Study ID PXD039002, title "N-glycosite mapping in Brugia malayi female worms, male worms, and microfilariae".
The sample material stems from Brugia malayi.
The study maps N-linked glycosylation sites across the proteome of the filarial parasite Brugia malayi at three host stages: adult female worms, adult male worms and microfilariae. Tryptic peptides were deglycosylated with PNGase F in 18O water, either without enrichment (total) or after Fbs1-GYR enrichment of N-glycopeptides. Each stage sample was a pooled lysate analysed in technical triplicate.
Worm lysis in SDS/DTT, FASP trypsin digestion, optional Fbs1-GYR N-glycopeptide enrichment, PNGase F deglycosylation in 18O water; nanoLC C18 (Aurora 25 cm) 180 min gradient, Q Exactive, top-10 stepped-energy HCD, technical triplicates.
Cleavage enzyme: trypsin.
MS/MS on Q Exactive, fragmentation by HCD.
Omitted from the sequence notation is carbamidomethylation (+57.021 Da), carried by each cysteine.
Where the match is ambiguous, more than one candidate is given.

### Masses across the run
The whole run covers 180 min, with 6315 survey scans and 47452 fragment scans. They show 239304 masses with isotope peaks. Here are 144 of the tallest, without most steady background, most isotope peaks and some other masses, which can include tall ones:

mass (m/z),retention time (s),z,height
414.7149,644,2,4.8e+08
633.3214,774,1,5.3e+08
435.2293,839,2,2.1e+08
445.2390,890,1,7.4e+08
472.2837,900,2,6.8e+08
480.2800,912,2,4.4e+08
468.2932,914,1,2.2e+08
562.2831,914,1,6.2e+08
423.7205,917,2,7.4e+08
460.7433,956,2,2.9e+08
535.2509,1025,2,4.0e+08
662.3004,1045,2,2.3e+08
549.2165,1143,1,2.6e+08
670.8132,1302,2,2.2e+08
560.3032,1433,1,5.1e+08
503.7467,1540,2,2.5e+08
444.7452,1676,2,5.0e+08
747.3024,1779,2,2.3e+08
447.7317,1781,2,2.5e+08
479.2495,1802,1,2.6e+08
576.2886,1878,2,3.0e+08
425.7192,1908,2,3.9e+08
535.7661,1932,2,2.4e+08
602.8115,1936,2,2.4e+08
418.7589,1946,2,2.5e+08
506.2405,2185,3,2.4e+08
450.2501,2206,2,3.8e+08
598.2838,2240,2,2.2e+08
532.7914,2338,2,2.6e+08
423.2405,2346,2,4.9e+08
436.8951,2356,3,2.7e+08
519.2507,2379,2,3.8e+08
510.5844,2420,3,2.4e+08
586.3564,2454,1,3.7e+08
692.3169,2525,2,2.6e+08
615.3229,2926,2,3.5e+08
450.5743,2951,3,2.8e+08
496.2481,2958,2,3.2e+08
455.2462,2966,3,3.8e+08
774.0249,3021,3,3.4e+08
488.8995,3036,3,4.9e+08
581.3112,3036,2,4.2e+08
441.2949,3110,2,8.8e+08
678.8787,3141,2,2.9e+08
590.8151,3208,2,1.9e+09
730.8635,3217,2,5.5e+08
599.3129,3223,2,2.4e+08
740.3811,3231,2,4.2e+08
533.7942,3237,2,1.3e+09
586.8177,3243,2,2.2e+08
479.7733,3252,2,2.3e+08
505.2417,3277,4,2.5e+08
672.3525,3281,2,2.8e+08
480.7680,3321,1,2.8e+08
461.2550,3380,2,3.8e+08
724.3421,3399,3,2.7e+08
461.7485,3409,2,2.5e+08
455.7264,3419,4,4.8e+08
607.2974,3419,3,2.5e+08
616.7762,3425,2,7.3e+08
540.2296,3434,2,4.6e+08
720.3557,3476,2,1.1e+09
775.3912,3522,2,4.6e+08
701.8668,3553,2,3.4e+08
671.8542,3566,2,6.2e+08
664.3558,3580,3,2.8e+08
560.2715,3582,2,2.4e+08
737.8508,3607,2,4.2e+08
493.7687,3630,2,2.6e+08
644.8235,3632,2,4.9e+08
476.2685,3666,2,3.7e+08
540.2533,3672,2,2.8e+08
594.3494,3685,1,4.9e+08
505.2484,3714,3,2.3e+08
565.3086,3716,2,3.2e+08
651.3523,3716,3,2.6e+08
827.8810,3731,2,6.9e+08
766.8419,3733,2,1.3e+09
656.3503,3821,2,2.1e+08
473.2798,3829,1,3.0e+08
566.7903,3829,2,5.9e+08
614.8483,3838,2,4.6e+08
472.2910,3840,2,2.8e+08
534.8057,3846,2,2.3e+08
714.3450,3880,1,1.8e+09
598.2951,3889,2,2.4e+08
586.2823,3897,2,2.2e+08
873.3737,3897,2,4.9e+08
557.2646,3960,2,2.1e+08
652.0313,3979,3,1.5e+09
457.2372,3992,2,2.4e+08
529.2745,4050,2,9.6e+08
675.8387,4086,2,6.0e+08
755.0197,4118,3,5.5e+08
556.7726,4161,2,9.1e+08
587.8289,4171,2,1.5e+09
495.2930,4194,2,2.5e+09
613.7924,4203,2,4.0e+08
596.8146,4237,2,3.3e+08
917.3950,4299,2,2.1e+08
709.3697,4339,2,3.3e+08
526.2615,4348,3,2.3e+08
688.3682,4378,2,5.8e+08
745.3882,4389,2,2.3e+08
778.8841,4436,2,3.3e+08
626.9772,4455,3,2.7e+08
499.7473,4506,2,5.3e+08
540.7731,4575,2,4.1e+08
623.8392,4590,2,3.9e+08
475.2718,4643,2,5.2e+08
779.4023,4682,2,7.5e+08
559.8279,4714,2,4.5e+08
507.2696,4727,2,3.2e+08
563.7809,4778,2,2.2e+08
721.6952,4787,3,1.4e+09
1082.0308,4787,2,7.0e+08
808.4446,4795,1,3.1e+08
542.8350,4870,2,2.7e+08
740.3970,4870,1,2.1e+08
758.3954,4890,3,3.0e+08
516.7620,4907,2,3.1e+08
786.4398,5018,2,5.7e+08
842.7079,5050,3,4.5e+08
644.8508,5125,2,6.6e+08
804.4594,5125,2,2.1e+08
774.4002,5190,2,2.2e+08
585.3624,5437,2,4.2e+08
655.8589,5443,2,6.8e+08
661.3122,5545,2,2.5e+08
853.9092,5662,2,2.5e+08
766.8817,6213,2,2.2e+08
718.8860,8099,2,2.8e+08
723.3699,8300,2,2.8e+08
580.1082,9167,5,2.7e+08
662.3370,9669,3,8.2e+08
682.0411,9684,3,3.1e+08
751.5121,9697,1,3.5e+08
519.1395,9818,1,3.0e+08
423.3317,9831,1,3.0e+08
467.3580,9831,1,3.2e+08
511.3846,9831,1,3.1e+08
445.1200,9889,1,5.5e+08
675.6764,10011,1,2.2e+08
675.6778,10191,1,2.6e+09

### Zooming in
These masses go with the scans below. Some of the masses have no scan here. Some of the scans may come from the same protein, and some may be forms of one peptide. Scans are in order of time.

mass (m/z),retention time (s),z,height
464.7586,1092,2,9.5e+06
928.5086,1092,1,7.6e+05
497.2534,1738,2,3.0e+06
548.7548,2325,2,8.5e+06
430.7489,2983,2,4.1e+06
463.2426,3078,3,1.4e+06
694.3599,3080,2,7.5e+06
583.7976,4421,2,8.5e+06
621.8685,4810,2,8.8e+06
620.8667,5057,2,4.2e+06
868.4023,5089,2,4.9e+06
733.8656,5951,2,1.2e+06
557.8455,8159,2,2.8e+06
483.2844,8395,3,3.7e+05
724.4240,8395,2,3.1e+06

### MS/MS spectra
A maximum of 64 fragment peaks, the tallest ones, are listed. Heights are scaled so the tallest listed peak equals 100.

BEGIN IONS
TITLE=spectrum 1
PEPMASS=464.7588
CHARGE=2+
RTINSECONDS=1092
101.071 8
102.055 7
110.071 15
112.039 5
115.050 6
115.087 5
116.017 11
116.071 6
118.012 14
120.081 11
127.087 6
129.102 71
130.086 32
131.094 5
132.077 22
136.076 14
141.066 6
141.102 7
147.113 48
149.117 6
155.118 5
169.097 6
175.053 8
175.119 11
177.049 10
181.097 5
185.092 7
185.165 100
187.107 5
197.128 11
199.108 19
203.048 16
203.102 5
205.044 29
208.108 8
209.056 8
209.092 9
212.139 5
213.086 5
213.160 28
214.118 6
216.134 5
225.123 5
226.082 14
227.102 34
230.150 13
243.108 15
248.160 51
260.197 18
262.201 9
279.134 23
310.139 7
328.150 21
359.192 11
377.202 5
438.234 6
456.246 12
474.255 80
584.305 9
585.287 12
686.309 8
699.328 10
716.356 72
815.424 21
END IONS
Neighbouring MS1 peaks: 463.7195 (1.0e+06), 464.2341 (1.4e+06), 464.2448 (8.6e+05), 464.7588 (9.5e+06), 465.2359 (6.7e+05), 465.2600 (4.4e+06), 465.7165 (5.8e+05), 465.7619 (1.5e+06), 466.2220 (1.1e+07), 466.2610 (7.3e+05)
Fragment ions: 147.11 is y1, 248.16 is y2, 377.20 is y3, 474.26 is y4, 716.36 is y6, 815.42 is y7, 213.16 is b2, 129.10 is y1-H2O, 130.09 is y1-NH3, 230.15 is y2-H2O, 359.19 is y3-H2O, 584.31 is y5-H2O, 585.29 is y5-NH3, 699.33 is y6-NH3, 438.23 is b4-NH3, 185.17 is a2, 456.25 is prec-NH3(2+), 199.11 is internal PE-CO, 209.09 is internal PE-H2O, 214.12 is internal VN, 227.10 is internal PE, 243.11 is internal NQ, 310.14 is internal PET-H2O, 328.15 is internal PET, 101.07 is immonium Q, 102.06 is immonium E
Peptide: IVNQPETK (0.99)
From: Uridine 5'-monophosphate synthase (bma-umps-1, A0A0J9Y162)

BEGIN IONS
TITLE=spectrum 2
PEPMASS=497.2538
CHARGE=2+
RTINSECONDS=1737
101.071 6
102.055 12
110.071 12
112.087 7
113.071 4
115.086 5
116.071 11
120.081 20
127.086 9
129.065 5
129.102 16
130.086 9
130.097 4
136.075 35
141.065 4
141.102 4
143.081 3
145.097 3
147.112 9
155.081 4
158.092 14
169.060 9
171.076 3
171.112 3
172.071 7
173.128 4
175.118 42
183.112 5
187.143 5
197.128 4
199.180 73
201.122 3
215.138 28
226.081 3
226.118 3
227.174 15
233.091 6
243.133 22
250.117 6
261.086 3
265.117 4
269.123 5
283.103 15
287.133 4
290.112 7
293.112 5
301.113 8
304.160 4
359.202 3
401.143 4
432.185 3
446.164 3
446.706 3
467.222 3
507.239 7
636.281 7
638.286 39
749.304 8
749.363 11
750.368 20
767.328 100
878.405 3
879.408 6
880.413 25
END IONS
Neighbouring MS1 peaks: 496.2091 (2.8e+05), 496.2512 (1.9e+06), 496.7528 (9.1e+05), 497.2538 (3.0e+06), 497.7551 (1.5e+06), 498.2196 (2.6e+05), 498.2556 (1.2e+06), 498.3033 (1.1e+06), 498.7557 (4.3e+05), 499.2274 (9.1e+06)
Fragment ions: 175.12 is y1, 304.16 is y2, 467.22 is y3, 638.29 is y5, 767.33 is y6, 880.41 is y7, 227.17 is b2, 158.09 is y1-NH3, 287.13 is y2-NH3, 199.18 is a2, 172.07 is internal GN, 215.14 is internal IE-CO, 243.13 is internal IE, 265.12 is internal YE-CO, 283.10 is internal EGN-H2O, 293.11 is internal YE, 301.11 is internal EGN, 102.06 is immonium E, 112.09 is immonium R-NH3, 136.08 is immonium Y
Peptide: IIEGNYER (0.99)
From: Uridine 5'-monophosphate synthase (bma-umps-1, A0A0J9Y162)

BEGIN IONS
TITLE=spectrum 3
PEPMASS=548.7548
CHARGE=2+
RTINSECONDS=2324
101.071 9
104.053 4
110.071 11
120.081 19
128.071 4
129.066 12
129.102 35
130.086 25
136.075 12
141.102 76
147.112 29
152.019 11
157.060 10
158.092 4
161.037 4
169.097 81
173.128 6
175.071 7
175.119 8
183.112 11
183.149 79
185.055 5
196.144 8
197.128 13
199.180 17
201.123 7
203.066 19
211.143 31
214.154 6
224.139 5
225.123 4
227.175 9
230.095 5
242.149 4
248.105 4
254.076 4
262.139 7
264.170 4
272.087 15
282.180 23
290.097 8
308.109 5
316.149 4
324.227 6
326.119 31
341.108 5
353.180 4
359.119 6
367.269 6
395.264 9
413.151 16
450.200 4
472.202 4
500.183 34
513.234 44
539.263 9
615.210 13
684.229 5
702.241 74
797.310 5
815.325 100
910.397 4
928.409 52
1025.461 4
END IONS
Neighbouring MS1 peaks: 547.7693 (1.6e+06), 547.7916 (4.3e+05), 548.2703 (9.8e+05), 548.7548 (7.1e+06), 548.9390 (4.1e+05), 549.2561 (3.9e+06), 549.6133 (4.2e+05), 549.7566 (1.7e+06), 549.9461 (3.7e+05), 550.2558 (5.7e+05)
Fragment ions: none made
Peptide: no peptide assigned

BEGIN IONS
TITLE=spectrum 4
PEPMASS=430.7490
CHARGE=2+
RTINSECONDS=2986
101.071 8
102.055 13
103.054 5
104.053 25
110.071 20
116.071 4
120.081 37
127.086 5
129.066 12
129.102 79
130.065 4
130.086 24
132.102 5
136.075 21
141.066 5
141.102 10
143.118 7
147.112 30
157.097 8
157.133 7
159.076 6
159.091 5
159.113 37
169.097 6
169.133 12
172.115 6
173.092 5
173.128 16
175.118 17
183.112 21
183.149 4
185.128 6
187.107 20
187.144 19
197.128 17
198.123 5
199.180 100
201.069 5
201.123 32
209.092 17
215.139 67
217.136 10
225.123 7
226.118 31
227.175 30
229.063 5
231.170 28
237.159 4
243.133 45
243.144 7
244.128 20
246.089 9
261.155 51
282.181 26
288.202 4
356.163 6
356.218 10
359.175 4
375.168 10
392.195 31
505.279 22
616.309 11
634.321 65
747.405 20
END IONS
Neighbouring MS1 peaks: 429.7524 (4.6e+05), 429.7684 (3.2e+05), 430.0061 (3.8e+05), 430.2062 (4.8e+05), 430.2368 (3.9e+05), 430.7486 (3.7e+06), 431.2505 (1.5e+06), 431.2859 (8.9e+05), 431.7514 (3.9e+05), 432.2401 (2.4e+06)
Fragment ions: 147.11 is y1, 261.16 is y2, 392.20 is y3, 505.28 is y4, 634.32 is y5, 747.41 is y6, 227.18 is b2, 356.22 is b3, 129.10 is y1-H2O, 130.09 is y1-NH3, 243.14 is y2-H2O, 244.13 is y2-NH3, 375.17 is y3-NH3, 616.31 is y5-H2O, 199.18 is a2, 359.18 is internal IMN, 102.06 is immonium E, 104.05 is immonium M
Peptide: LLEIMNK (0.99)
From: Uridine 5'-monophosphate synthase (bma-umps-1, A0A0J9Y162)

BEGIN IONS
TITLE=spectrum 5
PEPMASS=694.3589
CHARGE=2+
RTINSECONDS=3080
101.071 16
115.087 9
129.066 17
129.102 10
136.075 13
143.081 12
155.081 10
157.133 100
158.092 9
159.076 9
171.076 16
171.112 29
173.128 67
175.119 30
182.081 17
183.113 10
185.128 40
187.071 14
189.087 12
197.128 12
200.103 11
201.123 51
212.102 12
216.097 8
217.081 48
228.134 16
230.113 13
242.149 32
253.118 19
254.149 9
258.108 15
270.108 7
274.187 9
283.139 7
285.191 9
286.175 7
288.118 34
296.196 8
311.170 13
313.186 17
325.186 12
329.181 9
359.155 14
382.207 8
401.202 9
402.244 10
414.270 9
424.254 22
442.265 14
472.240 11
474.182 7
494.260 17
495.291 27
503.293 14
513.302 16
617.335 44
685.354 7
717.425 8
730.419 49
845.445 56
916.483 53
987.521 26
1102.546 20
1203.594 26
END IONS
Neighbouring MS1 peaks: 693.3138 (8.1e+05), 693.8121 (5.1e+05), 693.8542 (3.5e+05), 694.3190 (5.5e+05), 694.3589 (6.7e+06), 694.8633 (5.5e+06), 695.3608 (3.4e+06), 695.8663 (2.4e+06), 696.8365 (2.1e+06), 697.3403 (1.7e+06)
Fragment ions: 175.12 is y1, 274.19 is y2, 402.24 is y3, 503.29 is y4, 617.34 is y5, 730.42 is y6, 845.45 is y7, 916.48 is y8, 987.52 is y9, 494.26 is y9(2+), 1102.55 is y10, 1203.59 is y11, 185.13 is b2, 286.18 is b3, 401.20 is b4, 472.24 is b5, 158.09 is y1-NH3, 157.13 is a2, 685.35 is prec-H2O(2+), 115.09 is internal AA-CO, 143.08 is internal AA, 159.08 is internal DA-CO, 187.07 is internal DA, 189.09 is internal TD-CO, 212.10 is internal TQ-H2O, 216.10 is internal NT, 217.08 is internal TD, 228.13 is internal IN, 230.11 is internal TQ, 258.11 is internal DAA, 270.11 is internal TDA-H2O, 288.12 is internal TDA, 311.17 is internal INT-H2O, 329.18 is internal INT, 359.16 is internal TDAA, 101.07 is immonium Q
Peptide: AITDAADINTQVR (0.90)
From: Uridine 5'-monophosphate synthase (bma-umps-1, A0A0J9Y162)

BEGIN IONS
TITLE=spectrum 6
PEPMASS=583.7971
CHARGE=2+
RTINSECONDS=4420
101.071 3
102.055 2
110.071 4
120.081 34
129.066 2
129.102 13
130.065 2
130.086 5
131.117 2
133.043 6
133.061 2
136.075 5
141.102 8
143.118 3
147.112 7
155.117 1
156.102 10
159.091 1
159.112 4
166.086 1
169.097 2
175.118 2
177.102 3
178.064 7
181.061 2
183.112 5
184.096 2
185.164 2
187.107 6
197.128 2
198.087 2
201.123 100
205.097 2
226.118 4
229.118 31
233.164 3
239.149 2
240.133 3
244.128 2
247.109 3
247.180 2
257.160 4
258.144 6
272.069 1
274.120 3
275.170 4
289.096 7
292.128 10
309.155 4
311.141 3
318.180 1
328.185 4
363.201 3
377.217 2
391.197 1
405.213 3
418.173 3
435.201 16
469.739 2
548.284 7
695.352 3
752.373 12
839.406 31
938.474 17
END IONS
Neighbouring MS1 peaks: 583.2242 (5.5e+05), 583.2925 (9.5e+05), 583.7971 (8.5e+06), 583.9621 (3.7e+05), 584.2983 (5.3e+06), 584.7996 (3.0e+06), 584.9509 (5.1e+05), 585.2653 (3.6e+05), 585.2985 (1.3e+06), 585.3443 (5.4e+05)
Fragment ions: 147.11 is y1, 275.17 is y2, 435.20 is y3, 548.28 is y4, 695.35 is y5, 752.37 is y6, 839.41 is y7, 938.47 is y8, 469.74 is y8(2+), 229.12 is b2, 328.19 is b3, 129.10 is y1-H2O, 130.09 is y1-NH3, 257.16 is y2-H2O, 258.14 is y2-NH3, 418.17 is y3-NH3, 201.12 is a2, 159.11 is internal VS-CO, 169.10 is internal VS-H2O, 177.10 is internal GF-CO, 187.11 is internal VS, 205.10 is internal GF, 226.12 is internal VSG-H2O, 244.13 is internal VSG, 274.12 is internal IC, 289.10 is internal CQ, 292.13 is internal SGF, 318.18 is internal GFI, 391.20 is internal VSGF, 405.21 is internal SGFI, 101.07 is immonium Q, 120.08 is immonium F, 133.04 is immonium C(cam)
Peptide: DIVSGFICQK (0.99)
From: Uridine 5'-monophosphate synthase (bma-umps-1, A0A0J9Y162)

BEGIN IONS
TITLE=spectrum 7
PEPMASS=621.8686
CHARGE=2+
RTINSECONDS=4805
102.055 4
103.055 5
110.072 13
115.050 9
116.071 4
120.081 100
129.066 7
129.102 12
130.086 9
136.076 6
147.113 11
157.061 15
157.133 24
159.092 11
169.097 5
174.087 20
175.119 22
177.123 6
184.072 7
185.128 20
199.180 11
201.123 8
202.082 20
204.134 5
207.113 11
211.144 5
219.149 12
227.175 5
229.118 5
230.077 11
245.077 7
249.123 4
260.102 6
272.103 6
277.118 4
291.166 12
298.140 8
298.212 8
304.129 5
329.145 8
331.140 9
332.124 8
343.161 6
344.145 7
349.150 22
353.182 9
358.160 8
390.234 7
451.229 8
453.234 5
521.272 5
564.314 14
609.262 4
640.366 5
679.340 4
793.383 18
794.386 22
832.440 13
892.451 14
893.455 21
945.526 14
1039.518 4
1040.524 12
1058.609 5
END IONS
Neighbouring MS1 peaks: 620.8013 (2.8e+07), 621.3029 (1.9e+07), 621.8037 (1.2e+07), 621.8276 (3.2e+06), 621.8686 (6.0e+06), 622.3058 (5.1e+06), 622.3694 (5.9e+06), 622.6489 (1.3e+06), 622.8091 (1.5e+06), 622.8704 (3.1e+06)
Fragment ions: 147.11 is y1, 204.13 is y2, 291.17 is y3, 390.23 is y4, 832.44 is y8, 945.53 is y9, 1058.61 is y10, 185.13 is b2, 298.21 is b3, 129.10 is y1-H2O, 130.09 is y1-NH3, 157.13 is a2, 102.06 is immonium E
Peptide: ALIIEDVVVSGK (0.99)
From: Uridine 5'-monophosphate synthase (bma-umps-1, A0A0J9Y162)

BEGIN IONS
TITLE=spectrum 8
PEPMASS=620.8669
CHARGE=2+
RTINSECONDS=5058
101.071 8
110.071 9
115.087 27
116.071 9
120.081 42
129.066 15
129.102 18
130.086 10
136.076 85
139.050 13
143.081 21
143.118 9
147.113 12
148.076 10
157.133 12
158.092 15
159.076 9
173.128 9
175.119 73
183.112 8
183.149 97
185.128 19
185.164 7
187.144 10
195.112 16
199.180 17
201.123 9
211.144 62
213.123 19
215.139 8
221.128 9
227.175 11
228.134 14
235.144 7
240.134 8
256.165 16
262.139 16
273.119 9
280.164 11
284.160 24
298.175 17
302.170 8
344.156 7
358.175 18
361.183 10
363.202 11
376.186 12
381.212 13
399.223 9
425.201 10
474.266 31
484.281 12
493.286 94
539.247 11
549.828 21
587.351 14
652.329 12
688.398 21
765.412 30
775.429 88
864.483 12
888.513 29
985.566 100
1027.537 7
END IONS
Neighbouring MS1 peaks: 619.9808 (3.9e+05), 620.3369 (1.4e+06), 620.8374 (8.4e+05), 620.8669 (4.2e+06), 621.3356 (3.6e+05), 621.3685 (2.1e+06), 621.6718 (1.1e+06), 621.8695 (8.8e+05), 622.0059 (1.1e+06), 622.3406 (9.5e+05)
Fragment ions: 175.12 is y1, 361.18 is y3, 474.27 is y4, 587.35 is y5, 688.40 is y6, 775.43 is y7, 888.51 is y8, 985.57 is y9, 493.29 is y9(2+), 549.83 is y10(2+), 143.08 is b2, 256.17 is b3, 158.09 is y1-NH3, 273.12 is y2-NH3, 344.16 is y3-NH3, 484.28 is y9-H2O(2+), 115.09 is a2, 157.13 is internal AL-CO, 173.13 is internal LS-CO, 183.11 is internal LS-H2O, 183.15 is internal LP-CO, 185.13 is internal AL, 187.14 is internal TI-CO, 199.18 is internal II-CO, 201.12 is internal LS, 211.14 is internal LP, 215.14 is internal TI, 227.18 is internal II, 280.16 is internal PLS-H2O, 284.16 is internal LST-H2O, 298.18 is internal PLS, 302.17 is internal LST, 399.22 is internal PLST
Peptide: AALPLSTIIADR (0.99)
From: Uridine 5'-monophosphate synthase (bma-umps-1, A0A0J9Y162)

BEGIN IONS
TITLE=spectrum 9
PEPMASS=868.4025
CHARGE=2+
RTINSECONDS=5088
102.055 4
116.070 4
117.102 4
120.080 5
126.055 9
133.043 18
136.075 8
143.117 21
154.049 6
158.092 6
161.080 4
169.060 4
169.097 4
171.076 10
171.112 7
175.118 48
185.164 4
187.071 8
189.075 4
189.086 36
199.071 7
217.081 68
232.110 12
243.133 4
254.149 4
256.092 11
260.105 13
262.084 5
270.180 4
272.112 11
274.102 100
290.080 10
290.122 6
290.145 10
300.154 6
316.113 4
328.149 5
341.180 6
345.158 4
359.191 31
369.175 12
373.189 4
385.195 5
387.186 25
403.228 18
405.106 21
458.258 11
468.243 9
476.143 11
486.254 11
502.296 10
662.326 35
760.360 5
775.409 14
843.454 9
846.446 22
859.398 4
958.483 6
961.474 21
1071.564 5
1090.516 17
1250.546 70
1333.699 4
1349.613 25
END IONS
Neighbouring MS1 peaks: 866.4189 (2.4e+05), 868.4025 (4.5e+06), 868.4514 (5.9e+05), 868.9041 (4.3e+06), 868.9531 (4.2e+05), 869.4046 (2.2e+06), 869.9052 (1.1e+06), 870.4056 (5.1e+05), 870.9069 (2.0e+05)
Fragment ions: 175.12 is y1, 290.15 is y2, 403.23 is y3, 502.30 is y4, 662.33 is y5, 775.41 is y6, 846.45 is y7, 961.47 is y8, 1090.52 is y9, 1250.55 is y10, 1349.61 is y11, 760.36 is y13(2+), 217.08 is b2, 274.10 is b3, 387.19 is b4, 486.25 is b5, 158.09 is y1-NH3, 199.07 is b2-H2O, 256.09 is b3-H2O, 369.18 is b4-H2O, 468.24 is b5-H2O, 189.09 is a2, 359.19 is a4, 458.26 is a5, 859.40 is prec-H2O(2+), 143.12 is internal GL-CO, 169.06 is internal EG-H2O, 171.11 is internal GL, 187.07 is internal EG, 232.11 is internal VC-CO, 260.11 is internal VC, 262.08 is internal CE-CO, 270.18 is internal GLV, 290.08 is internal CE, 300.15 is internal EGL, 316.11 is internal EDA, 345.16 is internal AIC, 373.19 is internal LVC, 405.11 is internal CED, 476.14 is internal CEDA, 102.06 is immonium E, 133.04 is immonium C(cam)
Peptide: SEGLVCEDAICVLDR (0.99)
From: Uridine 5'-monophosphate synthase (bma-umps-1, A0A0J9Y162)

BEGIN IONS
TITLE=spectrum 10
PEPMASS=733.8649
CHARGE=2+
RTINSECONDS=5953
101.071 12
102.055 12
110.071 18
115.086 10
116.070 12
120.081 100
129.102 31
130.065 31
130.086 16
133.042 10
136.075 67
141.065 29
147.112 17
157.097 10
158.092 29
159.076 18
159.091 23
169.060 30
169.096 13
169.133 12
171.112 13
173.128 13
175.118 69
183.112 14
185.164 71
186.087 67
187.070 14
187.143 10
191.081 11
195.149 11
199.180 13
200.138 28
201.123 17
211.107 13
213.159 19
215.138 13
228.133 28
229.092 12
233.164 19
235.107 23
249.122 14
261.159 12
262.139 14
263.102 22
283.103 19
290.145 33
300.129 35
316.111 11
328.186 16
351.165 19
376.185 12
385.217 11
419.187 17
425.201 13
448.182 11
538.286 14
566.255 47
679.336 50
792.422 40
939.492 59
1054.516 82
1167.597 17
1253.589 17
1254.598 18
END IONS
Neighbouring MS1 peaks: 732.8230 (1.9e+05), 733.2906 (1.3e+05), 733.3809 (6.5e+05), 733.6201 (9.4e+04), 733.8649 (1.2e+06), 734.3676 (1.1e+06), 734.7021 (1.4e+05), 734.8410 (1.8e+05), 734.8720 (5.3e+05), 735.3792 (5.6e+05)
Fragment ions: 175.12 is y1, 290.15 is y2, 419.19 is y3, 566.26 is y4, 679.34 is y5, 792.42 is y6, 939.49 is y7, 1054.52 is y8, 1167.60 is y9, 186.09 is b2, 300.13 is b3, 169.06 is b2-NH3, 283.10 is b3-NH3, 158.09 is a2, 200.14 is internal NL-CO, 228.13 is internal NL, 229.09 is internal NN, 233.16 is internal FI-CO, 235.11 is internal DF-CO, 261.16 is internal FI, 263.10 is internal DF, 376.19 is internal LDF, 102.06 is immonium E, 120.08 is immonium F
Peptide: ANNLDFIIFEDR (0.99)
From: Uridine 5'-monophosphate synthase (bma-umps-1, A0A0J9Y162)

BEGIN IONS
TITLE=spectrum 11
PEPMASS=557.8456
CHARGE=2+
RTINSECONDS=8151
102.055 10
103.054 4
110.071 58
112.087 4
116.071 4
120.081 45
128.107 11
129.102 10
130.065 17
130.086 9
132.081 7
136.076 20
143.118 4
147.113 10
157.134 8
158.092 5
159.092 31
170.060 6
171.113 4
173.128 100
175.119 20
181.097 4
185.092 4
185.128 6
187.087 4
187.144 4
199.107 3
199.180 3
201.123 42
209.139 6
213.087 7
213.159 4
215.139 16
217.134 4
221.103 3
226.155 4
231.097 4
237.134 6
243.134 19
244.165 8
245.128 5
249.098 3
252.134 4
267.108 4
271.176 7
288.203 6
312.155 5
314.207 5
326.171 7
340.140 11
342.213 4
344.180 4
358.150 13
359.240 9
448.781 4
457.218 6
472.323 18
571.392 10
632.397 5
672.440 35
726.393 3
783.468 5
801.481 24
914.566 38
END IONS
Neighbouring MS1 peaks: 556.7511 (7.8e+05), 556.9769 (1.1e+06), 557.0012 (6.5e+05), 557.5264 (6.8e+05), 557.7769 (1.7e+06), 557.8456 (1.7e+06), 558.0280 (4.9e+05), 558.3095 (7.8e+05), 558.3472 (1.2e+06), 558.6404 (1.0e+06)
Fragment ions: 175.12 is y1, 288.20 is y2, 359.24 is y3, 472.32 is y4, 571.39 is y5, 672.44 is y6, 801.48 is y7, 914.57 is y8, 201.12 is b2, 314.21 is b3, 158.09 is y1-NH3, 271.18 is y2-NH3, 342.21 is y3-NH3, 783.47 is y7-H2O, 448.78 is y8-H2O(2+), 173.13 is a2, 157.13 is internal LA-CO, 185.13 is internal LA, 213.09 is internal ET-H2O, 213.16 is internal VL, 215.14 is internal LE-CO, 231.10 is internal ET, 243.13 is internal LE, 326.17 is internal LET-H2O, 344.18 is internal LET, 102.06 is immonium E, 112.09 is immonium R-NH3
Peptide: SILETVLALR (0.99)
From: Uridine 5'-monophosphate synthase (bma-umps-1, A0A0J9Y162)

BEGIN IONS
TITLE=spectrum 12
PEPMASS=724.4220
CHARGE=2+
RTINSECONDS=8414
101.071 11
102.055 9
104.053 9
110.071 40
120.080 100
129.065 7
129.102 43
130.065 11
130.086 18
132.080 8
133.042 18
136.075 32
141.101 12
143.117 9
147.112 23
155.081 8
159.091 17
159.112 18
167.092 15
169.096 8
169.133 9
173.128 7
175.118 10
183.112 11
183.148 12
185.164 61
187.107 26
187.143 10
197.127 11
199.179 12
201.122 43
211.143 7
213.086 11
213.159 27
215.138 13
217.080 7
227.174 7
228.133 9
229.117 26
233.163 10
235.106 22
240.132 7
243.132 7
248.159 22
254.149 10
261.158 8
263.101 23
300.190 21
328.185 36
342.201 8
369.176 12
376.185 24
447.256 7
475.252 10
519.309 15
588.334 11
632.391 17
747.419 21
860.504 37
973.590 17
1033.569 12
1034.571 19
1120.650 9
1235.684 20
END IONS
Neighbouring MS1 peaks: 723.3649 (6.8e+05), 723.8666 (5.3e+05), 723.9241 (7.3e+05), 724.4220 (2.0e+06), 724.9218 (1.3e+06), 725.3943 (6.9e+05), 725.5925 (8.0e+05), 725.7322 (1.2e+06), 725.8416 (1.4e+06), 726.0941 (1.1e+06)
Fragment ions: 147.11 is y1, 248.16 is y2, 519.31 is y5, 632.39 is y6, 747.42 is y7, 860.50 is y8, 973.59 is y9, 1120.65 is y10, 1235.68 is y11, 213.16 is b2, 328.19 is b3, 475.25 is b4, 588.33 is b5, 129.10 is y1-H2O, 130.09 is y1-NH3, 185.16 is a2, 300.19 is a3, 447.26 is a4, 187.14 is internal TI-CO, 197.13 is internal TI-H2O, 199.18 is internal LI-CO, 201.12 is internal LD-CO, 215.14 is internal TI, 227.17 is internal LI, 229.12 is internal LD, 233.16 is internal FL-CO, 235.11 is internal DF-CO, 261.16 is internal FL, 263.10 is internal DF, 342.20 is internal LID, 376.19 is internal LDF, 120.08 is immonium F
Peptide: VLDFLIDIGTITK (0.99)
From: Uridine 5'-monophosphate synthase (bma-umps-1, A0A0J9Y162)

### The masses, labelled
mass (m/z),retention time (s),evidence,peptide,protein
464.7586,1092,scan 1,IVNQPETK,bma-umps-1
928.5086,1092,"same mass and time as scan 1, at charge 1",IVNQPETK,bma-umps-1
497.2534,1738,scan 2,IIEGNYER,bma-umps-1
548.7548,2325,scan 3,unlabelled,-
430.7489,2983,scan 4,LLEIMNK,bma-umps-1
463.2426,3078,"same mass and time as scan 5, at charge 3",AITDAADINTQVR,bma-umps-1
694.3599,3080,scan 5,AITDAADINTQVR,bma-umps-1
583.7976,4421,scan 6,DIVSGFICQK,bma-umps-1
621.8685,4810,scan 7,ALIIEDVVVSGK,bma-umps-1
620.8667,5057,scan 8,AALPLSTIIADR,bma-umps-1
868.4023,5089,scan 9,SEGLVCEDAICVLDR,bma-umps-1
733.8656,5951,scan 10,ANNLDFIIFEDR,bma-umps-1
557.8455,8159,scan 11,SILETVLALR,bma-umps-1
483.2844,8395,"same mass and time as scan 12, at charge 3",VLDFLIDIGTITK,bma-umps-1
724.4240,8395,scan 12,VLDFLIDIGTITK,bma-umps-1

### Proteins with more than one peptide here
- Scans 1, 2, 4, 5, 6, 7, 8, 9, 10, 11 and 12: 11 peptides of Uridine 5'-monophosphate synthase (bma-umps-1, A0A0J9Y162). These scans cover residues 79-90, 110-117, 121-157, 181-193, 236-242, 295-306, 350-357, 391-400 and 448-460 of its 477 residues.